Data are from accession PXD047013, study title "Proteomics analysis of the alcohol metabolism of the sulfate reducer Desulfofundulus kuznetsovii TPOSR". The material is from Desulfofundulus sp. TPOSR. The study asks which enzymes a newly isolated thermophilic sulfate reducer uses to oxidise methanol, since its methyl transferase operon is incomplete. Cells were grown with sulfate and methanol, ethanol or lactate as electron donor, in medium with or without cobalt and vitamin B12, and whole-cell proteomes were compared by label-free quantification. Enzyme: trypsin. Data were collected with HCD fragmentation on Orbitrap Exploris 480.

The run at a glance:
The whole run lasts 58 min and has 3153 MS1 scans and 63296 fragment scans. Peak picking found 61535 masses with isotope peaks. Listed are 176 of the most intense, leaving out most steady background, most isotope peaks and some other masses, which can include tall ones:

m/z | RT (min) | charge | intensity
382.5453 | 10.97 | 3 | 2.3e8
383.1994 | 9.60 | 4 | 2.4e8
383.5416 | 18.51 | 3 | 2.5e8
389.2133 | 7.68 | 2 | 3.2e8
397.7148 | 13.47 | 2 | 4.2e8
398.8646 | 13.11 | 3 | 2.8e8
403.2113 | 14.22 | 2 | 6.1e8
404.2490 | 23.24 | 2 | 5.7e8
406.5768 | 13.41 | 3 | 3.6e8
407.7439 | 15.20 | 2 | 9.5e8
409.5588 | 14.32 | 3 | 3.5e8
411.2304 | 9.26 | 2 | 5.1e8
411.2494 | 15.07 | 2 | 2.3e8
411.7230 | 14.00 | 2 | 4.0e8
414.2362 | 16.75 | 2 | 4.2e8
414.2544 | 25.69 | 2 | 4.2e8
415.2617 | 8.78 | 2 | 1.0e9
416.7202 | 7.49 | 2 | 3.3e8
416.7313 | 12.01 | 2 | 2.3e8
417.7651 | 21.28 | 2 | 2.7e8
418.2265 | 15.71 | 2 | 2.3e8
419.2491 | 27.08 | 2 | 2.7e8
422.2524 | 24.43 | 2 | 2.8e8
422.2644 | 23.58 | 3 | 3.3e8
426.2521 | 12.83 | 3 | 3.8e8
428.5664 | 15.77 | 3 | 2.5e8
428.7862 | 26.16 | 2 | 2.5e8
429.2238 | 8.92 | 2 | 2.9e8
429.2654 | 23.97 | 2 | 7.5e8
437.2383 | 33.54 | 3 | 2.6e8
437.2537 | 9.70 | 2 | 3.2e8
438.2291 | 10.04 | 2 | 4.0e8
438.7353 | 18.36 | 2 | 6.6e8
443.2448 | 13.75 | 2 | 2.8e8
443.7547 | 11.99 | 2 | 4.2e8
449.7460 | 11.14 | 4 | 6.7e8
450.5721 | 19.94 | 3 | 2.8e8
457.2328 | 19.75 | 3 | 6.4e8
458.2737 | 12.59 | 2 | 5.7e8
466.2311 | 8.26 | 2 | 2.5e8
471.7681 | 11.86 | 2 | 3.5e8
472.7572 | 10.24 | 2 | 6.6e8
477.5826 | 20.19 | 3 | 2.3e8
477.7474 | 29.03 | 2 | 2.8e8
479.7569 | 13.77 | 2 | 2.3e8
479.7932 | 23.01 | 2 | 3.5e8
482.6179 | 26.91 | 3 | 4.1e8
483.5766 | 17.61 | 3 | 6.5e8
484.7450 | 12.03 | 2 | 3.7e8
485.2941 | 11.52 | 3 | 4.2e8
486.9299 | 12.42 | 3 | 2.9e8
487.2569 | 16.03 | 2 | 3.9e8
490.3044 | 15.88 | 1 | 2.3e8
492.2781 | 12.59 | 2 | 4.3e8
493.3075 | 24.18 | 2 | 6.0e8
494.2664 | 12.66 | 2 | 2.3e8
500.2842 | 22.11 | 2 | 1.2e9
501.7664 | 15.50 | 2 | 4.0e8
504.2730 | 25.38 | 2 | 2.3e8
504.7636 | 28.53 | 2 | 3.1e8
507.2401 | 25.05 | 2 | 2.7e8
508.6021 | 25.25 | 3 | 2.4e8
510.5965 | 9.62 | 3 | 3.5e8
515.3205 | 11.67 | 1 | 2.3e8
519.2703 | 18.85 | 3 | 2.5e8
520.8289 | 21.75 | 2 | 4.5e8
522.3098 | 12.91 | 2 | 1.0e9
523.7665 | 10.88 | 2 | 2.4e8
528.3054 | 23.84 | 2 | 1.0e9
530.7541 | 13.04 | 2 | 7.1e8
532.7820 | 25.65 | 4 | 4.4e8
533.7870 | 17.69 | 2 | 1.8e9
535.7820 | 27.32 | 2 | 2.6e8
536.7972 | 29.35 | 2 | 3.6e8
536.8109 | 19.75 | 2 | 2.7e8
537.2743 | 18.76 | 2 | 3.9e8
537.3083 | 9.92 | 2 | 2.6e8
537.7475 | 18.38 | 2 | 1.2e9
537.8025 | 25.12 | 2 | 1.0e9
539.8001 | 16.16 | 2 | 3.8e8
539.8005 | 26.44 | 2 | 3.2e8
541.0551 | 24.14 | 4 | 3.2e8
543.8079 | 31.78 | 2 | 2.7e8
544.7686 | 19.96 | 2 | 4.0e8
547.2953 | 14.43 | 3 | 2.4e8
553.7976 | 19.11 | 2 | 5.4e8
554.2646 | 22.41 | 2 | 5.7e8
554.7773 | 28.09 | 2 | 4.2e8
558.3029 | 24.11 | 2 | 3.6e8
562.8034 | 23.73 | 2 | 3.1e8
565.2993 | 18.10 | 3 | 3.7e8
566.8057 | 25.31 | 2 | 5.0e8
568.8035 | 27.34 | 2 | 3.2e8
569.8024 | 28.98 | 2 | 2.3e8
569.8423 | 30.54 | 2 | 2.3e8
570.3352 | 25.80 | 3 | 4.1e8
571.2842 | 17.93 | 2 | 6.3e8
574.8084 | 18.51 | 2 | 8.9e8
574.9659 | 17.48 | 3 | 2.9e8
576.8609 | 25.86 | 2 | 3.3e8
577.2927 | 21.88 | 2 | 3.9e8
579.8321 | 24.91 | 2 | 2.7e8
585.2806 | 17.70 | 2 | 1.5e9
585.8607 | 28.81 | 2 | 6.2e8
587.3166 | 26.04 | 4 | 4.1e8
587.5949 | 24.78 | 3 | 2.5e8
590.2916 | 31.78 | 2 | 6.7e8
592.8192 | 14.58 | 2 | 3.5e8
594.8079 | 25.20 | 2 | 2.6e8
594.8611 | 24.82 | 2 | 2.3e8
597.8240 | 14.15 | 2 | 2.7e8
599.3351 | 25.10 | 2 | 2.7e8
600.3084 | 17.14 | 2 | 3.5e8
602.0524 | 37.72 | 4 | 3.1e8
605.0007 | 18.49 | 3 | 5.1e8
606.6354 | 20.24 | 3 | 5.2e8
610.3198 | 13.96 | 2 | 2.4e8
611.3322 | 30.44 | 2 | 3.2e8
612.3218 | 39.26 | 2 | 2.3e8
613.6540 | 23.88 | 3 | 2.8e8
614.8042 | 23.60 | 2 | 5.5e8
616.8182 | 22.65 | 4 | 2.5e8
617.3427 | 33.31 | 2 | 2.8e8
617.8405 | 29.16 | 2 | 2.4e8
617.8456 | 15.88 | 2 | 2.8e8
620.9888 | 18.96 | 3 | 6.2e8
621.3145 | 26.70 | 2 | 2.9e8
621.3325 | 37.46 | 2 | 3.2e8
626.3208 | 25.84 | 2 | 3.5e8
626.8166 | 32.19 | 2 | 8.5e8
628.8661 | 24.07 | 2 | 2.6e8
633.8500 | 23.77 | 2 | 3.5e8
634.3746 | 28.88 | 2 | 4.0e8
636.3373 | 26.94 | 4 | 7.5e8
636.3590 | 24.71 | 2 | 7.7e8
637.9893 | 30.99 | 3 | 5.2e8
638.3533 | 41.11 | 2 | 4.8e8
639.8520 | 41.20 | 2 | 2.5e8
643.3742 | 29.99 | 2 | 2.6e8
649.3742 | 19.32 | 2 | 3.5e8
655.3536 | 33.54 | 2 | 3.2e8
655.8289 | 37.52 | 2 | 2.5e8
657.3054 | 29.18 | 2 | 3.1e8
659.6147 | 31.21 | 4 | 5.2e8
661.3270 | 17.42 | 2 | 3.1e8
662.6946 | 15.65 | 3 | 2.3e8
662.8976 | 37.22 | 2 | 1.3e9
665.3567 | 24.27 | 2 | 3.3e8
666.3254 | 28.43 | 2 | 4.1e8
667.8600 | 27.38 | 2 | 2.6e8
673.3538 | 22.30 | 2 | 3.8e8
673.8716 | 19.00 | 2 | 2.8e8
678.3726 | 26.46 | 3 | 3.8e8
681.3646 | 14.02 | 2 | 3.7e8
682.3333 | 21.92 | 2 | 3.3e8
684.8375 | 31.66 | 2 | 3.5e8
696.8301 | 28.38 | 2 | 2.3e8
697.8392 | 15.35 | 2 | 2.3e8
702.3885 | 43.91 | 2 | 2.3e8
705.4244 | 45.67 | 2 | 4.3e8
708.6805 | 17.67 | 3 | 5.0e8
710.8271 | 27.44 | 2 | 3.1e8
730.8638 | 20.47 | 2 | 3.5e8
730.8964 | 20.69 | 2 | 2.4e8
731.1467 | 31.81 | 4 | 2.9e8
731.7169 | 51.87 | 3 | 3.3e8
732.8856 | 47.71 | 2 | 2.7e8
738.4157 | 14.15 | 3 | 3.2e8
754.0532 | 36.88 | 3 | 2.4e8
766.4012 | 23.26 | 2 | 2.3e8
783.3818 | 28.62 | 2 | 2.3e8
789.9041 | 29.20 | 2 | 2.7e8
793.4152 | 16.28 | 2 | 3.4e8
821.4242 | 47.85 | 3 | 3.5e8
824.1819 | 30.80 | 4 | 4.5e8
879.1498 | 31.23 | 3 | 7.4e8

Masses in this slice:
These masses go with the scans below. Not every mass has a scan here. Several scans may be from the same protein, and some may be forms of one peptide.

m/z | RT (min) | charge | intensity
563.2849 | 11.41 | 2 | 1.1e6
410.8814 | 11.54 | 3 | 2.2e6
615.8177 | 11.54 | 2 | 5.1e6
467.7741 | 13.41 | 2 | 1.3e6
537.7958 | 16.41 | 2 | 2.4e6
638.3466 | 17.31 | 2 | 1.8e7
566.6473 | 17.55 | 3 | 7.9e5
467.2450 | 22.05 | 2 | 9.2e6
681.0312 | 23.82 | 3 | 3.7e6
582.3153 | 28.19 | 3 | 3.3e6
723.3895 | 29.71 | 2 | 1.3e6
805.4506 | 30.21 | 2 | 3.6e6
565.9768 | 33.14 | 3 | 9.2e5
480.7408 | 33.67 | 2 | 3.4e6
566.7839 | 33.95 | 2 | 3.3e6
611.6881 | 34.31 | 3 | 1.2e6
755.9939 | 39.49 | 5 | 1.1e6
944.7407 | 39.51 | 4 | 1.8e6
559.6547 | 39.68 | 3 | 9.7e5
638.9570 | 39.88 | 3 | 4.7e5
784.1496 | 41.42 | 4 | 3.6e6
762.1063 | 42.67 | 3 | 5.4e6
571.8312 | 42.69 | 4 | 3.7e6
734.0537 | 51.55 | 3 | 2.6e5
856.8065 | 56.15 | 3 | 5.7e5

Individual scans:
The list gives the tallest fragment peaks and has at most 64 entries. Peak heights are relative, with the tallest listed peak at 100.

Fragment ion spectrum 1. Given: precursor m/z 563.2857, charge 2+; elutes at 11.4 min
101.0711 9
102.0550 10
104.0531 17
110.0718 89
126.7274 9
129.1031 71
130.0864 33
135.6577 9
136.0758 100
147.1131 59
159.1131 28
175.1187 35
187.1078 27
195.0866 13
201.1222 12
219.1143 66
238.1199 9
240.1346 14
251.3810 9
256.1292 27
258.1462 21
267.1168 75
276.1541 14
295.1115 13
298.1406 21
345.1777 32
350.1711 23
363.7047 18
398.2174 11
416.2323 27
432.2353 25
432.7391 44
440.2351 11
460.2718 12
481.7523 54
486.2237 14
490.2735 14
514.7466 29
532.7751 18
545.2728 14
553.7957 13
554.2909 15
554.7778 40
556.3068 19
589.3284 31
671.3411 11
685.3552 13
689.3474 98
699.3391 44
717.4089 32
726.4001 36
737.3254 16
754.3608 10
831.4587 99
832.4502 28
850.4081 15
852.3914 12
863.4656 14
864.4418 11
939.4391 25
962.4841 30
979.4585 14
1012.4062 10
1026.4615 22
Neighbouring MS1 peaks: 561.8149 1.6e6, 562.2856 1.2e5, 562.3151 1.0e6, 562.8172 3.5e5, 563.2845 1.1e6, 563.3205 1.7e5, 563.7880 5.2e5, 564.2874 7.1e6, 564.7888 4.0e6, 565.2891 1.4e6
Assignment: YMNKEALEK
Certainty: secure, 99%
Other contenders: none
Annotation: y(1) 147.1131, y(2) 276.1541, y(4) 460.2718, y(5) 589.3284, y(6) 717.4089, y(7) 831.4587, y(7)^2 416.2323, y(8) 962.4841, y(8)^2 481.7523, b(2) 295.1115, b(6) 737.3254, b(7) 850.4081, b(8) 979.4585, y(1)-18 129.1031, y(1)-17 130.0864, y(2)-18 258.1462, a(2) 267.1168, prec-17^2 554.7778, immonium E 102.0550, immonium M 104.0531, immonium Y 136.0758

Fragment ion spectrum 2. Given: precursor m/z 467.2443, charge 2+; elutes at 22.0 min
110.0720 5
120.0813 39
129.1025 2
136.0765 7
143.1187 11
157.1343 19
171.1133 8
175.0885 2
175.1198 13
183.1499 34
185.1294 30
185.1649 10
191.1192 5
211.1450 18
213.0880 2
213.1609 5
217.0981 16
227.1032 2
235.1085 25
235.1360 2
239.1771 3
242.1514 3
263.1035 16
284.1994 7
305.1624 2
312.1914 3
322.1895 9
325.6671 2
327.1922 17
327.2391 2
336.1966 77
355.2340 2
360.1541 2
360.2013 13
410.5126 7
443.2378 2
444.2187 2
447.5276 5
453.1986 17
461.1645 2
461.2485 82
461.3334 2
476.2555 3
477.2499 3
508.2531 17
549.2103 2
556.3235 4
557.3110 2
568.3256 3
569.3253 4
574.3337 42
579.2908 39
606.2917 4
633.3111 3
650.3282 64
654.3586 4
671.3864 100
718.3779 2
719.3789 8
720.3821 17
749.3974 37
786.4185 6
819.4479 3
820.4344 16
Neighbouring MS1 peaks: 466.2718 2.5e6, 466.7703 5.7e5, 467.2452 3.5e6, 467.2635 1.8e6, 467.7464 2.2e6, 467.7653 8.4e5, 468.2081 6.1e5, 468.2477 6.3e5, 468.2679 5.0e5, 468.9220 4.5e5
Assignment: FDPLTGQR
Certainty: secure, 99%
Other contenders: none
Annotation: y(1) 175.1198, y(3) 360.2013, y(4) 461.2485, y(5) 574.3337, y(6) 671.3864, y(6)^2 336.1966, y(7) 786.4185, b(2) 263.1035, b(3) 360.1541, y(4)-18 443.2378, y(4)-17 444.2187, y(5)-18 556.3235, y(5)-17 557.3110, y(6)-17 654.3586, y(6)-18^2 327.1922, a(2) 235.1085, int. PL-28 183.1499, int. PL 211.1450, int. DP 213.0880, int. PLT 312.1914, immonium F 120.0813

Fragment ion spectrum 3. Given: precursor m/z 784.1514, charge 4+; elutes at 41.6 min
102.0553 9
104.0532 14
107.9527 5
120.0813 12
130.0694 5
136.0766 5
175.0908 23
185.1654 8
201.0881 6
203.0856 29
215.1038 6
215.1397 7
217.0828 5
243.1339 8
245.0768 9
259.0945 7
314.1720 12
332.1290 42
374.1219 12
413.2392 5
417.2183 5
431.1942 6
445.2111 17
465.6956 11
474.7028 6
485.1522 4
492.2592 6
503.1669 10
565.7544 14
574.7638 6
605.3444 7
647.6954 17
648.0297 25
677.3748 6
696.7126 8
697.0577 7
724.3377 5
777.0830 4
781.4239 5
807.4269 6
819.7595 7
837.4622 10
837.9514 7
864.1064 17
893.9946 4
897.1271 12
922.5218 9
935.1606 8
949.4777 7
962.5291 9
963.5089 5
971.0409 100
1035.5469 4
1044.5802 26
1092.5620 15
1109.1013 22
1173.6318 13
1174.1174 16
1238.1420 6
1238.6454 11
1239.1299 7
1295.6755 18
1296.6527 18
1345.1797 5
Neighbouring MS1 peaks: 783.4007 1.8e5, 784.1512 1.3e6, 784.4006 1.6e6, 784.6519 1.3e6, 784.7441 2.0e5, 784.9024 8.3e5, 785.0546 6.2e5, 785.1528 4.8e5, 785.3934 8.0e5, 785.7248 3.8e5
Assignment: MAELVDEEEFPGLLERNLENKNQLFR
Certainty: secure, 99%
Other contenders: none
Annotation: y(5) 677.3748, y(13)^2 837.4622, y(14)^2 893.9946, y(15)^2 922.5218, y(16)^2 971.0409, y(16)^3 647.6954, y(17)^2 1044.5802, y(17)^3 696.7126, y(18)^2 1109.1013, y(19)^2 1173.6318, y(20)^2 1238.1420, y(21)^3 864.1064, y(22)^2 1345.1797, y(22)^3 897.1271, b(2) 203.0856, b(3) 332.1290, b(4) 445.2111, y(16)-17^2 962.5291, a(2) 175.0908, a(4) 417.2183, int. AE 201.0881, int. VD 215.1038, int. EL-28 215.1397, int. DE-28 217.0828, int. EL 243.1339, int. DE 245.0768, int. EE 259.0945, int. AEL 314.1720, int. DEE 374.1219, int. AELV 413.2392, int. EFPG 431.1942, int. DEEE 503.1669, immonium E 102.0553, immonium M 104.0532, immonium F 120.0813, y(16)^3 iso1 648.0297, y(20)^2 iso1 1238.6454

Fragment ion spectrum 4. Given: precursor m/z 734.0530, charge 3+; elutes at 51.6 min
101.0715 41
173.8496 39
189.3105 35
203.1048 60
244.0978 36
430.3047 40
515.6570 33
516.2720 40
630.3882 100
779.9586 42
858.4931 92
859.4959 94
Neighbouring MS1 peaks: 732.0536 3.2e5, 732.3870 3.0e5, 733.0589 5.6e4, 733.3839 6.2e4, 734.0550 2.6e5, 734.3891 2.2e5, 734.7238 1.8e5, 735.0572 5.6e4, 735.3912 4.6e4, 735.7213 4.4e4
Assignment: TTIAEVENQDLQDLAEGLLK
Certainty: probable, 90%
Other contenders: none
Annotation: y(4) 430.3047, y(6) 630.3882, b(2) 203.1048, b(5) 516.2720, immonium Q 101.0715

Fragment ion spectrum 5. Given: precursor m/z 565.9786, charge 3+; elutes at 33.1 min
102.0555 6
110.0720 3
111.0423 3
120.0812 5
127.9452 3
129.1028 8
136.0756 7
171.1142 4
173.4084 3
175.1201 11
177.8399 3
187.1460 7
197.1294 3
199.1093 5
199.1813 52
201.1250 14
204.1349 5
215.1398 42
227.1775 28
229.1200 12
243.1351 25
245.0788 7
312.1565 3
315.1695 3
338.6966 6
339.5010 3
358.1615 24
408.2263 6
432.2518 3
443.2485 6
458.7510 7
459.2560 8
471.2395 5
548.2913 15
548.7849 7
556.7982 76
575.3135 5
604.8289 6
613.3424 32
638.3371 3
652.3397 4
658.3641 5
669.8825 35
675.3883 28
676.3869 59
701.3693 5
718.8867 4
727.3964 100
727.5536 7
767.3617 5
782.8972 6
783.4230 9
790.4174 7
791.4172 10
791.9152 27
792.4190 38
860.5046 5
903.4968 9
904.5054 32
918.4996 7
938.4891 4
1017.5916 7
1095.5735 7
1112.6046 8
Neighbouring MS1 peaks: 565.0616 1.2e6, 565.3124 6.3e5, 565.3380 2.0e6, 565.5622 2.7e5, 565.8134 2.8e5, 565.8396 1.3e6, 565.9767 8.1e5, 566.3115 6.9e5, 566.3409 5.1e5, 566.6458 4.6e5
Assignment: LEDILPTYLSYGRR
Certainty: secure, 99%
Other contenders: none
Annotation: y(1) 175.1201, y(5) 638.3371, y(9) 1112.6046, y(9)^2 556.7982, y(10)^2 613.3424, y(11)^2 669.8825, y(12)^2 727.3964, y(13)^2 791.9152, b(2) 243.1351, b(3) 358.1615, b(4) 471.2395, y(9)-17 1095.5735, y(9)-17^2 548.2913, y(10)-17^2 604.8289, y(12)-17^2 718.8867, a(2) 215.1398, a(4) 443.2485, int. PT-28 171.1142, int. PT 199.1093, int. LS 201.1250, int. DI 229.1200, int. ED 245.0788, immonium E 102.0555, immonium Y 136.0756, y(13)^2 iso1 792.4190
Apparently also in the isolation window: IIIDPGIGFGK/2 at m/z 565.34, with y(2) 204.1349, b(2) 227.1775, y(4) 408.2263, y(7) 675.3883, y(8) 790.4174, y(9) 903.4968

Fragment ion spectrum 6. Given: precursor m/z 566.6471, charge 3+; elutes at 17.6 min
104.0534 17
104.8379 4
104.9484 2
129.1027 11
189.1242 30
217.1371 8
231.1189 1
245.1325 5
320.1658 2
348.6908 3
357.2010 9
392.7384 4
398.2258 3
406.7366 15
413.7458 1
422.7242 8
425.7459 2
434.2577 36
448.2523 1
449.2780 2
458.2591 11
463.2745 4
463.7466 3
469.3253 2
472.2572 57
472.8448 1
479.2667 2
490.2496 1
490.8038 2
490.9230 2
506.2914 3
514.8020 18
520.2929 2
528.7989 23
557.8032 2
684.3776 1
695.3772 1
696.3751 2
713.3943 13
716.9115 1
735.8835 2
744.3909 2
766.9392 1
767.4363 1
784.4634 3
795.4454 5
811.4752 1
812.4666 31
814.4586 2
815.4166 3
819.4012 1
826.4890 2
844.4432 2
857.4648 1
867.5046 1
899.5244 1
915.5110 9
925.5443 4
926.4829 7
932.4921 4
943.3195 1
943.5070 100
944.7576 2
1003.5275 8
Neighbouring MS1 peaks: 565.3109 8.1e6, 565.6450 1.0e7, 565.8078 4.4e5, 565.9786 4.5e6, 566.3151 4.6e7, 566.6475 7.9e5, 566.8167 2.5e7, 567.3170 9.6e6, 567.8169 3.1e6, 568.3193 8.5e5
Assignment: unidentified
Several fragments fit a peptide of similar m/z: KAIREDVMIG/2 at m/z 566.32, with y(2) 189.1242, y(3) 320.1658, b(4) 469.3253, b(6) 713.3943, b(7) 812.4666, y(7) 819.4012, y(8) 932.4921, b(8) 943.5070, y(9) 1003.5275

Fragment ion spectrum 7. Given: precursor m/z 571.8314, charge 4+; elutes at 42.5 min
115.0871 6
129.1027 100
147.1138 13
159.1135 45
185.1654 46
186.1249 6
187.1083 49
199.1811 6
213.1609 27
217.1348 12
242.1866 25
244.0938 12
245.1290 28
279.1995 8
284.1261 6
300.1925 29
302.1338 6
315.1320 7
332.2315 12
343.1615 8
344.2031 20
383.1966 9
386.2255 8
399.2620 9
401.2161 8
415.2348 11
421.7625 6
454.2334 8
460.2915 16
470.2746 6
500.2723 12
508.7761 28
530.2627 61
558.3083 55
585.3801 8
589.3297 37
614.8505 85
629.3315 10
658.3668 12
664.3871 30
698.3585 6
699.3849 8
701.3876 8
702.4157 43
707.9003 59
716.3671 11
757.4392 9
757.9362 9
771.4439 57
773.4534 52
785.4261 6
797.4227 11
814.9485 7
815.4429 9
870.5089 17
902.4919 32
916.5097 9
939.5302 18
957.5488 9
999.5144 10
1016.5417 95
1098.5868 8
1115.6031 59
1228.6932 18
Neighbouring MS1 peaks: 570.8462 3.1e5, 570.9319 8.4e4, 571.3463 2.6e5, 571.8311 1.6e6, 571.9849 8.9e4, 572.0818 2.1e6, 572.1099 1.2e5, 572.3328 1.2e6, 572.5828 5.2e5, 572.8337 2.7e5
Assignment: LKPFVADVSVIVNEAIEQGKK
Certainty: secure, 99%
Other contenders: none
Annotation: y(1) 147.1138, y(3) 332.2315, y(4) 460.2915, y(5) 589.3297, y(6) 702.4157, y(7) 773.4534, y(8) 902.4919, y(9) 1016.5417, y(9)^2 508.7761, y(10) 1115.6031, y(10)^2 558.3083, y(11) 1228.6932, y(11)^2 614.8505, y(12)^2 664.3871, y(13)^2 707.9003, y(14)^2 757.4392, y(15)^2 814.9485, b(2) 242.1866, b(5) 585.3801, b(7) 771.4439, b(7)^2 386.2255, b(8) 870.5089, b(9) 957.5488, y(1)-18 129.1027, y(9)-17 999.5144, y(10)-17 1098.5868, y(13)-17^2 699.3849, b(9)-18 939.5302, b(9)-18^2 470.2746, int. VS-28 159.1135, int. VI-28 185.1654, int. GK 186.1249, int. VS 187.1083, int. VI 213.1609, int. PF-28 217.1348, int. NE 244.0938, int. PF 245.1290, int. DVS-18 284.1261, int. SVI 300.1925, int. DVS 302.1338, int. NEA 315.1320, int. VNE 343.1615, int. VSVI 399.2620, int. PFVA 415.2348, int. PFVAD 530.2627, int. PFVADV 629.3315, y(14)^2 iso1 757.9362, y(15)^2 iso1 815.4429

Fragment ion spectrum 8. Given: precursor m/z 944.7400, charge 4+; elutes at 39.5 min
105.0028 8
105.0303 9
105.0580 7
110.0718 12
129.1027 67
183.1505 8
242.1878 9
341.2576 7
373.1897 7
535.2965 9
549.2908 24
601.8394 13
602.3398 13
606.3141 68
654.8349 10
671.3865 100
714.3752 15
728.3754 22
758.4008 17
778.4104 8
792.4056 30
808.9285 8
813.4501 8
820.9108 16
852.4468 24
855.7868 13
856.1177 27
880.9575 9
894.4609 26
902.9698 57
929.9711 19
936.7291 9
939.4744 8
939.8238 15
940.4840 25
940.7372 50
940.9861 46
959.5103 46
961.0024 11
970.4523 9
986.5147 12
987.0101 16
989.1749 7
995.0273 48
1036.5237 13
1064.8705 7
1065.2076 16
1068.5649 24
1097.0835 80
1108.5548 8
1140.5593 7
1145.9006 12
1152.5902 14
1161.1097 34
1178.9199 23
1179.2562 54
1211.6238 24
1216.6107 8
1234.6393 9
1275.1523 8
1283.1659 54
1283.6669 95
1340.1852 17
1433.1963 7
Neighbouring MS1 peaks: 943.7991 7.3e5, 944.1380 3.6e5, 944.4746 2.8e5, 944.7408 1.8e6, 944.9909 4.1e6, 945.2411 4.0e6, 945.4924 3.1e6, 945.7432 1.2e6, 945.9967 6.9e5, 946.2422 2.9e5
Assignment: KIVNETQFHNPFQGFALTSTPSEIRFDPLTGQR
Certainty: secure, 99%
Other contenders: none
Annotation: y(6) 671.3865, y(10)^2 601.8394, y(13)^2 758.4008, y(14)^2 808.9285, y(15)^2 852.4468, y(16)^2 902.9698, y(17)^2 959.5103, y(18)^2 995.0273, y(19)^2 1068.5649, y(20)^2 1097.0835, y(21)^2 1161.1097, y(22)^2 1234.6393, y(23)^2 1283.1659, y(23)^3 855.7868, y(24)^2 1340.1852, y(25)^3 939.4744, y(28)^3 1064.8705, y(30)^3 1145.9006, y(31)^3 1178.9199, y(32)^3 1216.6107, b(2) 242.1878, b(3) 341.2576, b(7) 813.4501, b(9)^2 549.2908, b(10) 1211.6238, b(10)^2 606.3141, b(11)^2 654.8349, b(12)^2 728.3754, b(13)^2 792.4056, b(14)^2 820.9108, b(15)^2 894.4609, b(16)^2 929.9711, b(17)^2 986.5147, y(21)-17^2 1152.5902, prec-17^4 940.4840, int. PFQ 373.1897, immonium H 110.0718, y(10)^2 iso1 602.3398, y(23)^3 iso1 856.1177, prec-17^4 iso1 940.7372, prec-17^4 iso2 940.9861, b(17)^2 iso1 987.0101, y(28)^3 iso1 1065.2076, y(31)^3 iso1 1179.2562, y(23)^2 iso1 1283.6669

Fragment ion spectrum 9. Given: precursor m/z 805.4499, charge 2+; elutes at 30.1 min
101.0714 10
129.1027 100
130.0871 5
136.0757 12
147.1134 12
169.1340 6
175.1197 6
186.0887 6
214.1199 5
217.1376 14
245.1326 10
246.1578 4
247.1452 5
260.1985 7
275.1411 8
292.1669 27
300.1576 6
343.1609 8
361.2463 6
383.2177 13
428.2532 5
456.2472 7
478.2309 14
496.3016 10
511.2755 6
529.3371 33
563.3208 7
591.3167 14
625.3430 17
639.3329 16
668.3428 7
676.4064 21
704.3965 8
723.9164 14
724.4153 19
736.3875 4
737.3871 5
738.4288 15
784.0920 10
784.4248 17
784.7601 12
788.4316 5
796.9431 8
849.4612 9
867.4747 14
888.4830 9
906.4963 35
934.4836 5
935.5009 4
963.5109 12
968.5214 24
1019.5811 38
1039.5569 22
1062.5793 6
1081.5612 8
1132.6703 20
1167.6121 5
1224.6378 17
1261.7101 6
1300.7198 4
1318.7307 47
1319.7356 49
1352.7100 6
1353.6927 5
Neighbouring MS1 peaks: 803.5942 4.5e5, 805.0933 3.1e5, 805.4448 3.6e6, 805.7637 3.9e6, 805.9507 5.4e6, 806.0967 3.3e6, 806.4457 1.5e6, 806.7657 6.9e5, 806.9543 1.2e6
Assignment: YKGEILTEFPATLK
Certainty: secure, 99%
Other contenders: none
Annotation: y(1) 147.1134, y(2) 260.1985, y(3) 361.2463, y(5) 529.3371, y(6) 676.4064, y(8) 906.4963, y(9) 1019.5811, y(10) 1132.6703, y(11) 1261.7101, y(12) 1318.7307, y(13)^2 723.9164, b(2) 292.1669, b(4) 478.2309, b(5) 591.3167, b(6) 704.3965, b(8) 934.4836, b(9) 1081.5612, y(1)-18 129.1027, y(1)-17 130.0871, y(8)-18 888.4830, y(12)-18 1300.7198, b(2)-17 275.1411, a(5) 563.3208, prec-17^2 796.9431, int. GEI 300.1576, int. KGEI 428.2532, immonium Y 136.0757, y(13)^2 iso1 724.4153, y(12) iso1 1319.7356
Apparently also in the isolation window: IM(ox)LHQPLGGVQGQATEIEIHAR/3 at m/z 805.43, with y(1) 175.1197, y(2) 246.1578, y(3) 383.2177, y(4) 496.3016, b(4) 511.2755, y(5) 625.3430, b(5) 639.3329, b(6) 736.3875, y(6) 738.4288, y(7) 867.4747, b(9) 963.5109, y(8) 968.5214, y(9) 1039.5569, b(10) 1062.5793, y(10) 1167.6121, y(11) 1224.6378

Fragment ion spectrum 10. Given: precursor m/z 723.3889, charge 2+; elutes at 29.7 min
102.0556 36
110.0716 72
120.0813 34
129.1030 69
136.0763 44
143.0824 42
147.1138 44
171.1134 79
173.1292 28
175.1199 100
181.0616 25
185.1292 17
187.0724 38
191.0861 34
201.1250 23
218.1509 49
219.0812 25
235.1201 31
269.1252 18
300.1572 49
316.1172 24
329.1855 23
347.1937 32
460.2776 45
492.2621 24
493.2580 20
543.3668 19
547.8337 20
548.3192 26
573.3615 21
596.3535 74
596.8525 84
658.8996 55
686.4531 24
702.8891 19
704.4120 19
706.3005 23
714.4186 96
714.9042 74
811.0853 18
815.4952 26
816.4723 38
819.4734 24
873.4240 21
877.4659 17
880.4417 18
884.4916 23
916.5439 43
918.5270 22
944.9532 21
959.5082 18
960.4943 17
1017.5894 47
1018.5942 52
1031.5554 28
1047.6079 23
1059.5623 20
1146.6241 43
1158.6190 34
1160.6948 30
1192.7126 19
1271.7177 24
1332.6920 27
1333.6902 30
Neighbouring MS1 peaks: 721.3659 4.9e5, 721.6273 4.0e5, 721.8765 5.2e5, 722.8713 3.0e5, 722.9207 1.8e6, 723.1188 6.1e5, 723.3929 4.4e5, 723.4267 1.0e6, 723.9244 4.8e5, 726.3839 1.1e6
Assignment: LGEETTELIIEAK
Certainty: probable, 90%
Other contenders: none
Annotation: y(1) 147.1138, y(2) 218.1509, y(3) 347.1937, y(4) 460.2776, y(5) 573.3615, y(6) 686.4531, y(7) 815.4952, y(8) 916.5439, y(9) 1017.5894, y(10) 1146.6241, y(12) 1332.6920, b(2) 171.1134, b(3) 300.1572, b(8) 873.4240, y(1)-18 129.1030, y(2)-17 201.1250, y(3)-18 329.1855, int. GEE 316.1172, immonium E 102.0556, y(9) iso1 1018.5942, y(12) iso1 1333.6902

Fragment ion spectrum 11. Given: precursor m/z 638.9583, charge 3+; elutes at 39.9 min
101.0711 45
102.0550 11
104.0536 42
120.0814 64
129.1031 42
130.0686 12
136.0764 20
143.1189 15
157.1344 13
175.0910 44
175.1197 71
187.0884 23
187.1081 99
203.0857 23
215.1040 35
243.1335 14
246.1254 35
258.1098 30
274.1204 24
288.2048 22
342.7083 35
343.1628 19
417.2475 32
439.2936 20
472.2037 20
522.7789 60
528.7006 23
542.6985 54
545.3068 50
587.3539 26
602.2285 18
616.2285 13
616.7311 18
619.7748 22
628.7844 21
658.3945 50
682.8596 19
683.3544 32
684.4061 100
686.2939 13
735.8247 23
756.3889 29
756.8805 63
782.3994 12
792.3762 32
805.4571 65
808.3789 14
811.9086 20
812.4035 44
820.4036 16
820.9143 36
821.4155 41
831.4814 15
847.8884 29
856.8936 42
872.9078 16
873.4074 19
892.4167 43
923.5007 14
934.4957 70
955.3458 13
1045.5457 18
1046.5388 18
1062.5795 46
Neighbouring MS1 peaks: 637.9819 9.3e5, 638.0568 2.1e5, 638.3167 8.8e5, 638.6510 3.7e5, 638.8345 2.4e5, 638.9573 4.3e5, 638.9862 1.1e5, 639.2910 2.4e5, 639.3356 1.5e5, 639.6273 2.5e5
Relative to scan 3, the neutral mass is about 1218.72 Da lighter. The peaks in common include that scan's b(2). Shifted by that mass, divided by the ion's charge: scan 3's y(20)^2 to 628.7844 (y(10)^2 here), y(22)^2 to 735.8247 (y(12)^2 here).
Assignment: MAELVDEEEFPGLLER with a calcium ion in place of two protons (+37.947 Da) (unlocalised)
Certainty: probable, 90%
Other contenders: none
Annotation: y(1) 175.1197, y(3) 417.2475, y(5) 587.3539, y(6) 684.4061, y(6)^2 342.7083, y(7) 831.4814, y(10)^2 628.7844, y(11)^2 686.2939, y(12)^2 735.8247, y(13)^2 792.3762, y(14)^2 856.8936, y(15)^2 892.4167, b(2) 203.0857, b(8) 955.3458, y(10)-18^2 619.7748, y(14)-18^2 847.8884, a(2) 175.0910, immonium E 102.0550, immonium M 104.0536, immonium F 120.0814

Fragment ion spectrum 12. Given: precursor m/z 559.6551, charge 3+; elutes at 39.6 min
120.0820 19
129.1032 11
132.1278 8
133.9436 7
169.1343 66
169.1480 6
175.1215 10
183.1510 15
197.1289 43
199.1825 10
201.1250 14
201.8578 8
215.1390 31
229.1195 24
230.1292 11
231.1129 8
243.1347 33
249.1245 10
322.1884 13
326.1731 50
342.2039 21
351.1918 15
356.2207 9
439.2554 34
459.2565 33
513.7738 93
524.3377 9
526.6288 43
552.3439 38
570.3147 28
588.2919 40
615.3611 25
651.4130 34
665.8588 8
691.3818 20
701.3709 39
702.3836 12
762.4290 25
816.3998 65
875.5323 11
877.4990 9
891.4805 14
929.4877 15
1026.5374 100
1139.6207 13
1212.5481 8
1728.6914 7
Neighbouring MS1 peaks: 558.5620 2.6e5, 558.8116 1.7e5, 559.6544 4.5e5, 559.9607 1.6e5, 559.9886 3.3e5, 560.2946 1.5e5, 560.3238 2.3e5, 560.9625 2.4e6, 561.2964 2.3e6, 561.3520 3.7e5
Assignment: VPVEILPIDLEHFR
Certainty: secure, 99%
Other contenders: none
Annotation: y(1) 175.1215, y(2) 322.1884, y(3)^2 230.1292, y(4) 588.2919, y(5) 701.3709, y(5)^2 351.1918, y(6) 816.3998, y(7) 929.4877, y(8) 1026.5374, y(8)^2 513.7738, y(9) 1139.6207, y(9)^2 570.3147, y(11)^2 691.3818, y(13)^3 526.6288, b(2) 197.1289, b(6) 651.4130, a(2) 169.1343, int. VE-28 201.1250, int. EI-28 215.1390, int. VE 229.1195, int. EI 243.1347, int. PVE 326.1731, int. VEI 342.2039, int. EIL 356.2207, int. PVEI 439.2554, int. PVEIL 552.3439, immonium F 120.0820

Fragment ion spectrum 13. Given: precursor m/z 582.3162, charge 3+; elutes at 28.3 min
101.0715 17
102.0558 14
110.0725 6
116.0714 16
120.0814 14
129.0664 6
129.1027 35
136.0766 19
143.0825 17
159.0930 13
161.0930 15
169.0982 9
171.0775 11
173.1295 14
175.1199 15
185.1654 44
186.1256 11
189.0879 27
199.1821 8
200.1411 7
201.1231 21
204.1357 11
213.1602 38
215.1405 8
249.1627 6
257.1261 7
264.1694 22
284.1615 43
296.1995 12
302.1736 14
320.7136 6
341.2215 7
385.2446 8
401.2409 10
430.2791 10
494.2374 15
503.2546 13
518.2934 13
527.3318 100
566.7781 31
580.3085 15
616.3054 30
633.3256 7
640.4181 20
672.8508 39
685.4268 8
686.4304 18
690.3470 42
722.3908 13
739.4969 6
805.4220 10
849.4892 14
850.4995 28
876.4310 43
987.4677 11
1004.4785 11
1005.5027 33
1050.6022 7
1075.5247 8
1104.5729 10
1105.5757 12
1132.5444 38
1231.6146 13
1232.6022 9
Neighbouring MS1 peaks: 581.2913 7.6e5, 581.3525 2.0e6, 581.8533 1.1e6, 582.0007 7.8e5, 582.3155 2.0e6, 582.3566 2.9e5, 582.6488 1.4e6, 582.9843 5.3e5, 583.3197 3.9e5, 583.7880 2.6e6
Assignment: STLVLVGAQWGDEGKGK
Certainty: secure, 99%
Other contenders: none
Annotation: y(2) 204.1357, y(5) 518.2934, y(6) 633.3256, y(7) 690.3470, y(8) 876.4310, y(9) 1004.4785, y(10) 1075.5247, y(11) 1132.5444, y(11)^2 566.7781, y(12) 1231.6146, y(12)^2 616.3054, y(13)^2 672.8508, y(14)^2 722.3908, b(2) 189.0879, b(3) 302.1736, b(4) 401.2409, y(1)-18 129.1027, y(2)-18 186.1256, y(9)-17 987.4677, y(9)-17^2 494.2374, b(2)-18 171.0775, b(3)-18 284.1615, a(2) 161.0930, int. GAQ 257.1261, int. LVGA 341.2215, immonium Q 101.0715, immonium E 102.0558, immonium W 159.0930
Apparently also in the isolation window: ILDHTPGAAEVLPAIAR/3 at m/z 582.00, with y(1) 175.1199, y(4) 430.2791, y(5) 527.3318, b(5) 580.3085, y(6) 640.4181, b(8) 805.4220, b(10) 1005.5027, b(11) 1104.5729

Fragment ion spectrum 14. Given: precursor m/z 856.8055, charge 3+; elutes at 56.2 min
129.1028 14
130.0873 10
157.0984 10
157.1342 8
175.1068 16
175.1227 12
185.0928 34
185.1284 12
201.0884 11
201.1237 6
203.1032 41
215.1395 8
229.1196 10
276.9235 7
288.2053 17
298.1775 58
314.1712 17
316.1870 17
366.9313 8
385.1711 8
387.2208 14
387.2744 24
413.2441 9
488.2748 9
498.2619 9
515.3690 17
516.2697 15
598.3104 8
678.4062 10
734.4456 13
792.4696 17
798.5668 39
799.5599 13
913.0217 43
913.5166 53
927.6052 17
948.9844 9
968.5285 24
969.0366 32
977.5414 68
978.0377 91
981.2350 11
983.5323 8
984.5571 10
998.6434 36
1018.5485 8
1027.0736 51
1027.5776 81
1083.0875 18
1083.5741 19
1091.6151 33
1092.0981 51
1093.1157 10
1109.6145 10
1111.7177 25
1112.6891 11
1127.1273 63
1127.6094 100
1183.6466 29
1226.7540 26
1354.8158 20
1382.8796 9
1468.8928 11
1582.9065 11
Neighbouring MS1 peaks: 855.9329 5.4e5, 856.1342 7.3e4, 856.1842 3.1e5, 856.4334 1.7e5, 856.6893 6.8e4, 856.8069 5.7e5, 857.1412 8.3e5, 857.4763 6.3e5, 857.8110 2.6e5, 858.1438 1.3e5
Relative to scan 4, this peptide measures about 368.26 Da heavier. Recurring here: that scan's b(2) and b(5). Moved by the same mass: that scan's y(4) to 798.5668 (y(7) here), y(6) to 998.6434 (y(9) here).
Assignment: TTIAEVENQDLQDLAEGLLKVIR
Certainty: secure, 99%
Other contenders: none
Annotation: y(1) 175.1227, y(2) 288.2053, y(3) 387.2744, y(4) 515.3690, y(7) 798.5668, y(8) 927.6052, y(9) 998.6434, y(10) 1111.7177, y(11) 1226.7540, y(12) 1354.8158, y(13)^2 734.4456, y(14) 1582.9065, y(16)^2 913.0217, y(17)^2 977.5414, y(18)^2 1027.0736, y(19)^2 1091.6151, y(20)^2 1127.1273, y(21)^2 1183.6466, b(2) 203.1032, b(3) 316.1870, b(4) 387.2208, b(5) 516.2697, y(17)-18^2 968.5285, y(17)-17^2 969.0366, y(18)-17^2 1018.5485, y(19)-17^2 1083.0875, b(2)-18 185.0928, b(3)-18 298.1775, b(5)-18 498.2619, a(2) 175.1068, a(5) 488.2748, int. IA-28 157.1342, int. IA 185.1284, int. AE 201.0884, int. EV-28 201.1237, int. TI 215.1395, int. EV 229.1196, int. IAE 314.1712, int. IAEV 413.2441, y(16)^2 iso1 913.5166, y(17)^2 iso1 978.0377, y(18)^2 iso1 1027.5776

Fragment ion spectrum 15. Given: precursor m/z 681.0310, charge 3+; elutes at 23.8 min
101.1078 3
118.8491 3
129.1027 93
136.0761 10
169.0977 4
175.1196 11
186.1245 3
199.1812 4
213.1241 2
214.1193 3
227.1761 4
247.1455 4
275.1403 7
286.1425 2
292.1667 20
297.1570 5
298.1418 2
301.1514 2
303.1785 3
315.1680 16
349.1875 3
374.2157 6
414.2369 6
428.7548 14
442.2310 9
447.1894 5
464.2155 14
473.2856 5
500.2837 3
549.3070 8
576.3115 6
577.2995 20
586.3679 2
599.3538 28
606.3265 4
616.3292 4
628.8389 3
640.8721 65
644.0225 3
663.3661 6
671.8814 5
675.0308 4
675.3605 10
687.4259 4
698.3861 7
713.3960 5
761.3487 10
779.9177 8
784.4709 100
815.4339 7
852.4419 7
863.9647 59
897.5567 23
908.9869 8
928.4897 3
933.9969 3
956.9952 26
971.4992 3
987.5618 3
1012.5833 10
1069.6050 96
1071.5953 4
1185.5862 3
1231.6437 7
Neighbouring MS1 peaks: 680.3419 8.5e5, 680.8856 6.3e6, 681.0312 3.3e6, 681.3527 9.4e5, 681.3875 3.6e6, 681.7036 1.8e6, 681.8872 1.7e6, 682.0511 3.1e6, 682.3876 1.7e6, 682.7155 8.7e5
Assignment: KGEPAYDPVLDTVRPVER
Certainty: secure, 99%
Other contenders: none
Annotation: y(1) 175.1196, y(4) 500.2837, y(7)^2 428.7548, y(11)^2 640.8721, y(12)^2 698.3861, y(13)^2 779.9177, y(14)^2 815.4339, y(15)^2 863.9647, y(15)^3 576.3115, y(16)^2 928.4897, y(17)^2 956.9952, b(2) 186.1245, b(3) 315.1680, b(7) 761.3487, b(11) 1185.5862, b(2)-17 169.0977, b(3)-18 297.1570, b(3)-17 298.1418, a(1) 101.1078, prec-18^3 675.0308, prec-17^3 675.3605, int. PAYD 447.1894, immonium Y 136.0761

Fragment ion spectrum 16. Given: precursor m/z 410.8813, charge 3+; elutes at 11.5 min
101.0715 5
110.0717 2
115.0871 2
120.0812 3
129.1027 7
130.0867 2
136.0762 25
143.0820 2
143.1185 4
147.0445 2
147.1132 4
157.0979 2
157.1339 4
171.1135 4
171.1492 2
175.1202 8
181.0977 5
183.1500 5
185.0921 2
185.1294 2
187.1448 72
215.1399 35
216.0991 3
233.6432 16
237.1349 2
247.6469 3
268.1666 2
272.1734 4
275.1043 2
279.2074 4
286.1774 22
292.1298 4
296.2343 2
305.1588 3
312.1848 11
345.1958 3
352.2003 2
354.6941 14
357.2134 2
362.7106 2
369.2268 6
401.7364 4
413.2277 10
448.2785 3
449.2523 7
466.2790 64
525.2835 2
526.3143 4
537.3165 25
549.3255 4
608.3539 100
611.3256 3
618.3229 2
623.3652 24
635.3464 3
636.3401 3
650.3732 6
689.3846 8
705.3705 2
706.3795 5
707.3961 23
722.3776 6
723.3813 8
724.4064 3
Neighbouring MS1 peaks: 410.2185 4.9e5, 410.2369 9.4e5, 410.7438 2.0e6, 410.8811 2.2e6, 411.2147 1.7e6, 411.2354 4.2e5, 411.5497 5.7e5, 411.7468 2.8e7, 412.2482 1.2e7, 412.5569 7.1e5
Assignment: YQNTTPLTHR
Certainty: secure, 99%
Other contenders: none
Annotation: y(1) 175.1202, y(3) 413.2277, y(4) 526.3143, y(5) 623.3652, y(5)^2 312.1848, y(6) 724.4064, y(6)^2 362.7106, b(2) 292.1298, y(6)-17 707.3961, y(9)-18^2 525.2835, b(2)-17 275.1043, immonium Q 101.0715, immonium H 110.0717, immonium Y 136.0762

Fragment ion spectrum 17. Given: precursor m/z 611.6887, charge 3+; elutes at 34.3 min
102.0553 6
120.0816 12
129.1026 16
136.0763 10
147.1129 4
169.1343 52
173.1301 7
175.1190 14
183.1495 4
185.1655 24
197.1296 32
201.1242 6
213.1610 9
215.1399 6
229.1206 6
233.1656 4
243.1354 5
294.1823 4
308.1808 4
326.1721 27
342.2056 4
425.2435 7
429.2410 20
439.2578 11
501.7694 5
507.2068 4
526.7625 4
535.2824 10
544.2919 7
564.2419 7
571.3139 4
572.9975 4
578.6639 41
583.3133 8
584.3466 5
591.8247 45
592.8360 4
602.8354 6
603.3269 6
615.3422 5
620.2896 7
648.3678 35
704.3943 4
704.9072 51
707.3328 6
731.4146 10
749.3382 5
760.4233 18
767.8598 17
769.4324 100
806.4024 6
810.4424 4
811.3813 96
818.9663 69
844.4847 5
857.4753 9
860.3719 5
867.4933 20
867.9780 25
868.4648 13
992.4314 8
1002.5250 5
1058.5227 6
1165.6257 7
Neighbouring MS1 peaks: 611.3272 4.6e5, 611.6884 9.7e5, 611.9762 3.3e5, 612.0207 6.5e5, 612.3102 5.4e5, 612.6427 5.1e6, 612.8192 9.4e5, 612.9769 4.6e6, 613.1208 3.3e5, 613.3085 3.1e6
Compared with scan 12, this peptide measures about 156.10 Da heavier. Shared peaks include scan 12's b(2) and y(1). Shifted by that mass, divided by the ion's charge: scan 12's y(3)^2 to 308.1808 (y(4)^2 here), y(5) to 857.4753 (y(6) here), y(5)^2 to 429.2410 (y(6)^2 here), y(8)^2 to 591.8247 (y(9)^2 here), y(9)^2 to 648.3678 (y(10)^2 here).
Assignment: VPVEILPIDLEHFRR
Certainty: secure, 99%
Other contenders: none
Annotation: y(1) 175.1190, y(4) 615.3422, y(4)^2 308.1808, y(6) 857.4753, y(6)^2 429.2410, y(9)^2 591.8247, y(10)^2 648.3678, y(11)^2 704.9072, y(12)^2 769.4324, y(13)^2 818.9663, y(14)^2 867.4933, y(14)^3 578.6639, b(2) 197.1296, b(4) 425.2435, y(9)-17 1165.6257, y(9)-17^2 583.3133, y(12)-18^2 760.4233, y(13)-17^2 810.4424, a(2) 169.1343, int. VE-28 201.1242, int. EI-28 215.1399, int. VE 229.1206, int. EI 243.1354, int. PVE 326.1721, int. VEI 342.2056, int. PVEI 439.2578, immonium E 102.0553, immonium F 120.0816

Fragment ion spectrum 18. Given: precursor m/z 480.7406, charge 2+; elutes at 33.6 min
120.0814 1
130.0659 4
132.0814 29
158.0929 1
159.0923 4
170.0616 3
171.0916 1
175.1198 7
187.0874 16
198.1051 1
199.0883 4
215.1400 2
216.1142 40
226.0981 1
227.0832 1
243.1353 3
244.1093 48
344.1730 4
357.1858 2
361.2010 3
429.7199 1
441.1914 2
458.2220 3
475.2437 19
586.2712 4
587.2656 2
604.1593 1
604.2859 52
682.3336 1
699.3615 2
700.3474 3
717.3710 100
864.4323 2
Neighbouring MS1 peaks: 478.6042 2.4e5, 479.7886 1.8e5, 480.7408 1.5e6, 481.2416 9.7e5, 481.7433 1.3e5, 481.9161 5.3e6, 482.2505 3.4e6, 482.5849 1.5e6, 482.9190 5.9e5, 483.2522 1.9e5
Assignment: GWLENWR
Certainty: secure, 99%
Other contenders: none
Annotation: y(1) 175.1198, y(2) 361.2010, y(3) 475.2437, y(4) 604.2859, y(5) 717.3710, b(2) 244.1093, y(1)-17 158.0929, y(2)-17 344.1730, y(3)-17 458.2220, y(4)-18 586.2712, y(4)-17 587.2656, y(5)-18 699.3615, y(5)-17 700.3474, b(2)-18 226.0981, a(2) 216.1142, int. LE-28 215.1400, int. LE 243.1353, immonium W 159.0923

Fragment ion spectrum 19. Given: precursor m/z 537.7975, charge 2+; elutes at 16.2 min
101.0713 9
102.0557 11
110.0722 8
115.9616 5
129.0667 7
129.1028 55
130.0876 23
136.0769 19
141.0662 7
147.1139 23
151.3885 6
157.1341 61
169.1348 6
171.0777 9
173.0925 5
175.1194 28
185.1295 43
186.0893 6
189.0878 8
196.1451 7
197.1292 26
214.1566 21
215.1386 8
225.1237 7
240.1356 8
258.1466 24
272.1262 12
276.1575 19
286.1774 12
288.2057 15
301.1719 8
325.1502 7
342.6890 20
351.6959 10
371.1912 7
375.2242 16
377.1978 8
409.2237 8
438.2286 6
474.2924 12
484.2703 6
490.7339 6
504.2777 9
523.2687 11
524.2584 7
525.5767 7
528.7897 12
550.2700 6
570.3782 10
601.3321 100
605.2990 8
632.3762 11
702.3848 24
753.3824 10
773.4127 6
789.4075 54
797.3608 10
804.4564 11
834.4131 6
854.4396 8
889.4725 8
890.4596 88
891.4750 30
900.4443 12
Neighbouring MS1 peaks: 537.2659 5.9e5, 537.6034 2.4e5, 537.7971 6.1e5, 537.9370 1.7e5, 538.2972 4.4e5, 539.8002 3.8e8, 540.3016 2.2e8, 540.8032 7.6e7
Assignment: ALTSTPSEIR
Certainty: secure, 99%
Other contenders: none
Annotation: y(1) 175.1194, y(2) 288.2057, y(4) 504.2777, y(5) 601.3321, y(5)^2 301.1719, y(6) 702.3848, y(6)^2 351.6959, y(7) 789.4075, y(8) 890.4596, b(2) 185.1295, b(3) 286.1774, y(6)-18^2 342.6890, a(2) 157.1341, prec-18^2 528.7897, int. TS-18 171.0777, int. TS 189.0878, int. LT-18 197.1292, int. LT 215.1386, immonium E 102.0557

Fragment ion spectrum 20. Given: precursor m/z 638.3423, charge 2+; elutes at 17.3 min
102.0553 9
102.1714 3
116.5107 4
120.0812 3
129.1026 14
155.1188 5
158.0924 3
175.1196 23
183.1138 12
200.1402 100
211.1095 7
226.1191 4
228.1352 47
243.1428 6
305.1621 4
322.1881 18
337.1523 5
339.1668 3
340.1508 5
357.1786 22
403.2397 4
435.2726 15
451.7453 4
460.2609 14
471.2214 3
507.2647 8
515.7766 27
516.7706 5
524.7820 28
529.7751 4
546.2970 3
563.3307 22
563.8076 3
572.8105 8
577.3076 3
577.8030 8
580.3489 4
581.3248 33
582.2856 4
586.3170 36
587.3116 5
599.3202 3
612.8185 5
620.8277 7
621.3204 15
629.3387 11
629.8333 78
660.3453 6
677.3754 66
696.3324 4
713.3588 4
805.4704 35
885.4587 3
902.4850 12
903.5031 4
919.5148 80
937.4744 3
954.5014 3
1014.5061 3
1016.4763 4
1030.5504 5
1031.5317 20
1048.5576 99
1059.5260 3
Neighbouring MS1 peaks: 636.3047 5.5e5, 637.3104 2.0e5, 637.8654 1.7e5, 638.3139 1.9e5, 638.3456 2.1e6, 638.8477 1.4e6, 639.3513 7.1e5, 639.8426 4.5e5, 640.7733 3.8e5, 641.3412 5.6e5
Assignment: NLENKNQLFR
Certainty: probable, 90%
Other contenders: none
Annotation: y(1) 175.1196, y(2) 322.1881, y(3) 435.2726, y(4) 563.3307, y(5) 677.3754, y(6) 805.4704, y(6)^2 403.2397, y(7) 919.5148, y(7)^2 460.2609, y(8) 1048.5576, y(8)^2 524.7820, y(9)^2 581.3248, b(2) 228.1352, b(3) 357.1786, b(4) 471.2214, b(5) 599.3202, b(6) 713.3588, b(8) 954.5014, y(1)-17 158.0924, y(2)-17 305.1621, y(5)-17 660.3453, y(7)-17 902.4850, y(7)-17^2 451.7453, y(8)-18 1030.5504, y(8)-17 1031.5317, y(8)-18^2 515.7766, y(9)-17^2 572.8105, b(2)-17 211.1095, b(3)-18 339.1668, b(3)-17 340.1508, b(5)-17 582.2856, b(6)-17 696.3324, b(8)-17 937.4744, a(2) 200.1402, prec-18^2 629.3387, prec-17^2 629.8333, immonium E 102.0553, immonium F 120.0812

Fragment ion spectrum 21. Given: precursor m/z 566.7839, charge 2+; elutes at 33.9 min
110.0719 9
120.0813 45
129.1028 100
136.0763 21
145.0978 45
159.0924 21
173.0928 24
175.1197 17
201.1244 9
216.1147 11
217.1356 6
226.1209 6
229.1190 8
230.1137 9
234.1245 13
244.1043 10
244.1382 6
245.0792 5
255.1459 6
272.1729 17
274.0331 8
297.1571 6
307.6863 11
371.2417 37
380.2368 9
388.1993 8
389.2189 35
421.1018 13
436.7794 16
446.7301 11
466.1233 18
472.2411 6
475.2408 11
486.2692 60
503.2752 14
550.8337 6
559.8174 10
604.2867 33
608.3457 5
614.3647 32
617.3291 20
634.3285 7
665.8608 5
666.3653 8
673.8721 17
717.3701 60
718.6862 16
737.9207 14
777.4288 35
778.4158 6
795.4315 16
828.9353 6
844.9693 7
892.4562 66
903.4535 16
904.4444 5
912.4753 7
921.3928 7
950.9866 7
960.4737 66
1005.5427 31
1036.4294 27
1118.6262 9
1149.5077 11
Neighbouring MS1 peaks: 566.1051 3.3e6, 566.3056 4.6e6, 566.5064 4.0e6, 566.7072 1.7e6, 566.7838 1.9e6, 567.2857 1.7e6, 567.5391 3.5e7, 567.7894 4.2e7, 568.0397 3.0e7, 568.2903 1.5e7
Against scan 18, the neutral mass is about 172.09 Da heavier. Recurring here: scan 18's y(1), y(3), y(4) and y(5).
Assignment: TAGWLENWR
Certainty: secure, 99%
Other contenders: none
Annotation: y(1) 175.1197, y(3) 475.2408, y(4) 604.2867, y(5) 717.3701, y(6) 903.4535, y(7) 960.4737, b(2) 173.0928, b(3) 230.1137, a(2) 145.0978, immonium W 159.0924

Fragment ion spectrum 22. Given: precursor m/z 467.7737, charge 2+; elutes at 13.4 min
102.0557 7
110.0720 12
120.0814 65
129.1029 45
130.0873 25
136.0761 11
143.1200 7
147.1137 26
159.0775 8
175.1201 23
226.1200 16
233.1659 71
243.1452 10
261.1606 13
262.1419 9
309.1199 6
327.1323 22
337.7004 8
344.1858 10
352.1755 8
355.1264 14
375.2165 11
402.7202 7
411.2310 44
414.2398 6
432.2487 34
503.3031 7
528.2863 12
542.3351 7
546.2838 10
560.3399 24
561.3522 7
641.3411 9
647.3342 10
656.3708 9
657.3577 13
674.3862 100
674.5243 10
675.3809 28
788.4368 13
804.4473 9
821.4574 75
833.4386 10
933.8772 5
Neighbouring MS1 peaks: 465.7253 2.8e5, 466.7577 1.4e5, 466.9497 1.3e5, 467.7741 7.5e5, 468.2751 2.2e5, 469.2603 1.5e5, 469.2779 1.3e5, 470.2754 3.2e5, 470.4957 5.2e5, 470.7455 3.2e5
Assignment: LFNKGLDK
Certainty: secure, 99%
Other contenders: none
Annotation: y(1) 147.1137, y(2) 262.1419, y(4) 432.2487, y(5) 560.3399, y(6) 674.3862, y(6)^2 337.7004, y(7) 821.4574, y(7)^2 411.2310, b(2) 261.1606, b(4) 503.3031, b(7) 788.4368, y(1)-18 129.1029, y(1)-17 130.0873, y(4)-18 414.2398, y(5)-18 542.3351, y(6)-17 657.3577, y(7)-17^2 402.7202, b(4)-18^2 243.1452, b(6)-17 656.3708, a(2) 233.1659, immonium F 120.0814

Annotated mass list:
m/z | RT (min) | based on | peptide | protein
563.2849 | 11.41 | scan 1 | YMNKEALEK | hisI
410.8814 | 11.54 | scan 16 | YQNTTPLTHR | Phosphoesterase RecJ domain-containing protein (A0A1M6B4V9)
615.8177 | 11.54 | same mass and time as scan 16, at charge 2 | YQNTTPLTHR | Phosphoesterase RecJ domain-containing protein (A0A1M6B4V9)
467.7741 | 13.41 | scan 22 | LFNKGLDK | hisI
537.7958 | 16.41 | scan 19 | ALTSTPSEIR | Galactose-1-phosphate uridylyltransferase (A0A1M6DGM1)
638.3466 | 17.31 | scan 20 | NLENKNQLFR | purA
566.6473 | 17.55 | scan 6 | not assigned | -
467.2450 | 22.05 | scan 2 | FDPLTGQR | Galactose-1-phosphate uridylyltransferase (A0A1M6DGM1)
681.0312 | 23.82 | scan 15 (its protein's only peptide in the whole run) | KGEPAYDPVLDTVRPVER | Putative zinc-or iron-chelating domain-containing protein (A0A1M6EVQ5) (rests on one peptide)
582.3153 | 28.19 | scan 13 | STLVLVGAQWGDEGKGK | purA
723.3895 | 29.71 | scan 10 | LGEETTELIIEAK | hisI
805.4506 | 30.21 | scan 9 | YKGEILTEFPATLK | purA
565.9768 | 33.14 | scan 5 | LEDILPTYLSYGRR | purA
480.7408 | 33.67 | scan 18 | GWLENWR | DUF1638 domain-containing protein (A0A1M6GPN2)
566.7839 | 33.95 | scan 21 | TAGWLENWR | DUF1638 domain-containing protein (A0A1M6GPN2)
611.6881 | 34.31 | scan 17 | VPVEILPIDLEHFRR | DUF1638 domain-containing protein (A0A1M6GPN2)
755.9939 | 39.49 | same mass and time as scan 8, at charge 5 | KIVNETQFHNPFQGFALTSTPSEIRFDPLTGQR | Galactose-1-phosphate uridylyltransferase (A0A1M6DGM1)
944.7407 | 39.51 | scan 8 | KIVNETQFHNPFQGFALTSTPSEIRFDPLTGQR | Galactose-1-phosphate uridylyltransferase (A0A1M6DGM1)
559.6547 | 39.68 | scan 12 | VPVEILPIDLEHFR | DUF1638 domain-containing protein (A0A1M6GPN2)
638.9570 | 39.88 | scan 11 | MAELVDEEEFPGLLER + a calcium ion in place of two protons (+37.947 Da) (site open) | purA
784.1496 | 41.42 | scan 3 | MAELVDEEEFPGLLERNLENKNQLFR | purA
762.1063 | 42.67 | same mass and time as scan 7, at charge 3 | LKPFVADVSVIVNEAIEQGKK | purA
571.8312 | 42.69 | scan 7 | LKPFVADVSVIVNEAIEQGKK | purA
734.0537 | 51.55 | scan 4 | TTIAEVENQDLQDLAEGLLK | Galactose-1-phosphate uridylyltransferase (A0A1M6DGM1)
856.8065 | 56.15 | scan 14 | TTIAEVENQDLQDLAEGLLKVIR | Galactose-1-phosphate uridylyltransferase (A0A1M6DGM1)

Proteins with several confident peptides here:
- Scans 1, 10 and 22: 3 peptides of Histidine biosynthesis bifunctional protein HisIE (hisI, A0A1M6IUC1, Desulfofundulus thermosubterraneus). These scans cover residues 33-41, 183-190 and 195-207 of its 250 residues.
- Scans 2, 4, 8, 14 and 19: 5 peptides of Galactose-1-phosphate uridylyltransferase (SAMN02745219_00899, A0A1M6DGM1, Desulfofundulus thermosubterraneus). These scans cover residues 7-39 and 248-270 of its 342 residues.
- Scans 3, 5, 7, 9, 11, 13 and 20: 7 peptides of Adenylosuccinate synthetase (purA, A0A1M6D4E7, Desulfofundulus thermosubterraneus). These scans cover residues 2-18, 147-172, 182-216 and 348-361 of its 427 residues.
- Scans 12, 17, 18 and 21: 4 peptides of DUF1638 domain-containing protein (SAMN02745219_01781, A0A1M6GPN2, Desulfofundulus thermosubterraneus). These scans cover residues 107-115 and 163-177 of its 188 residues.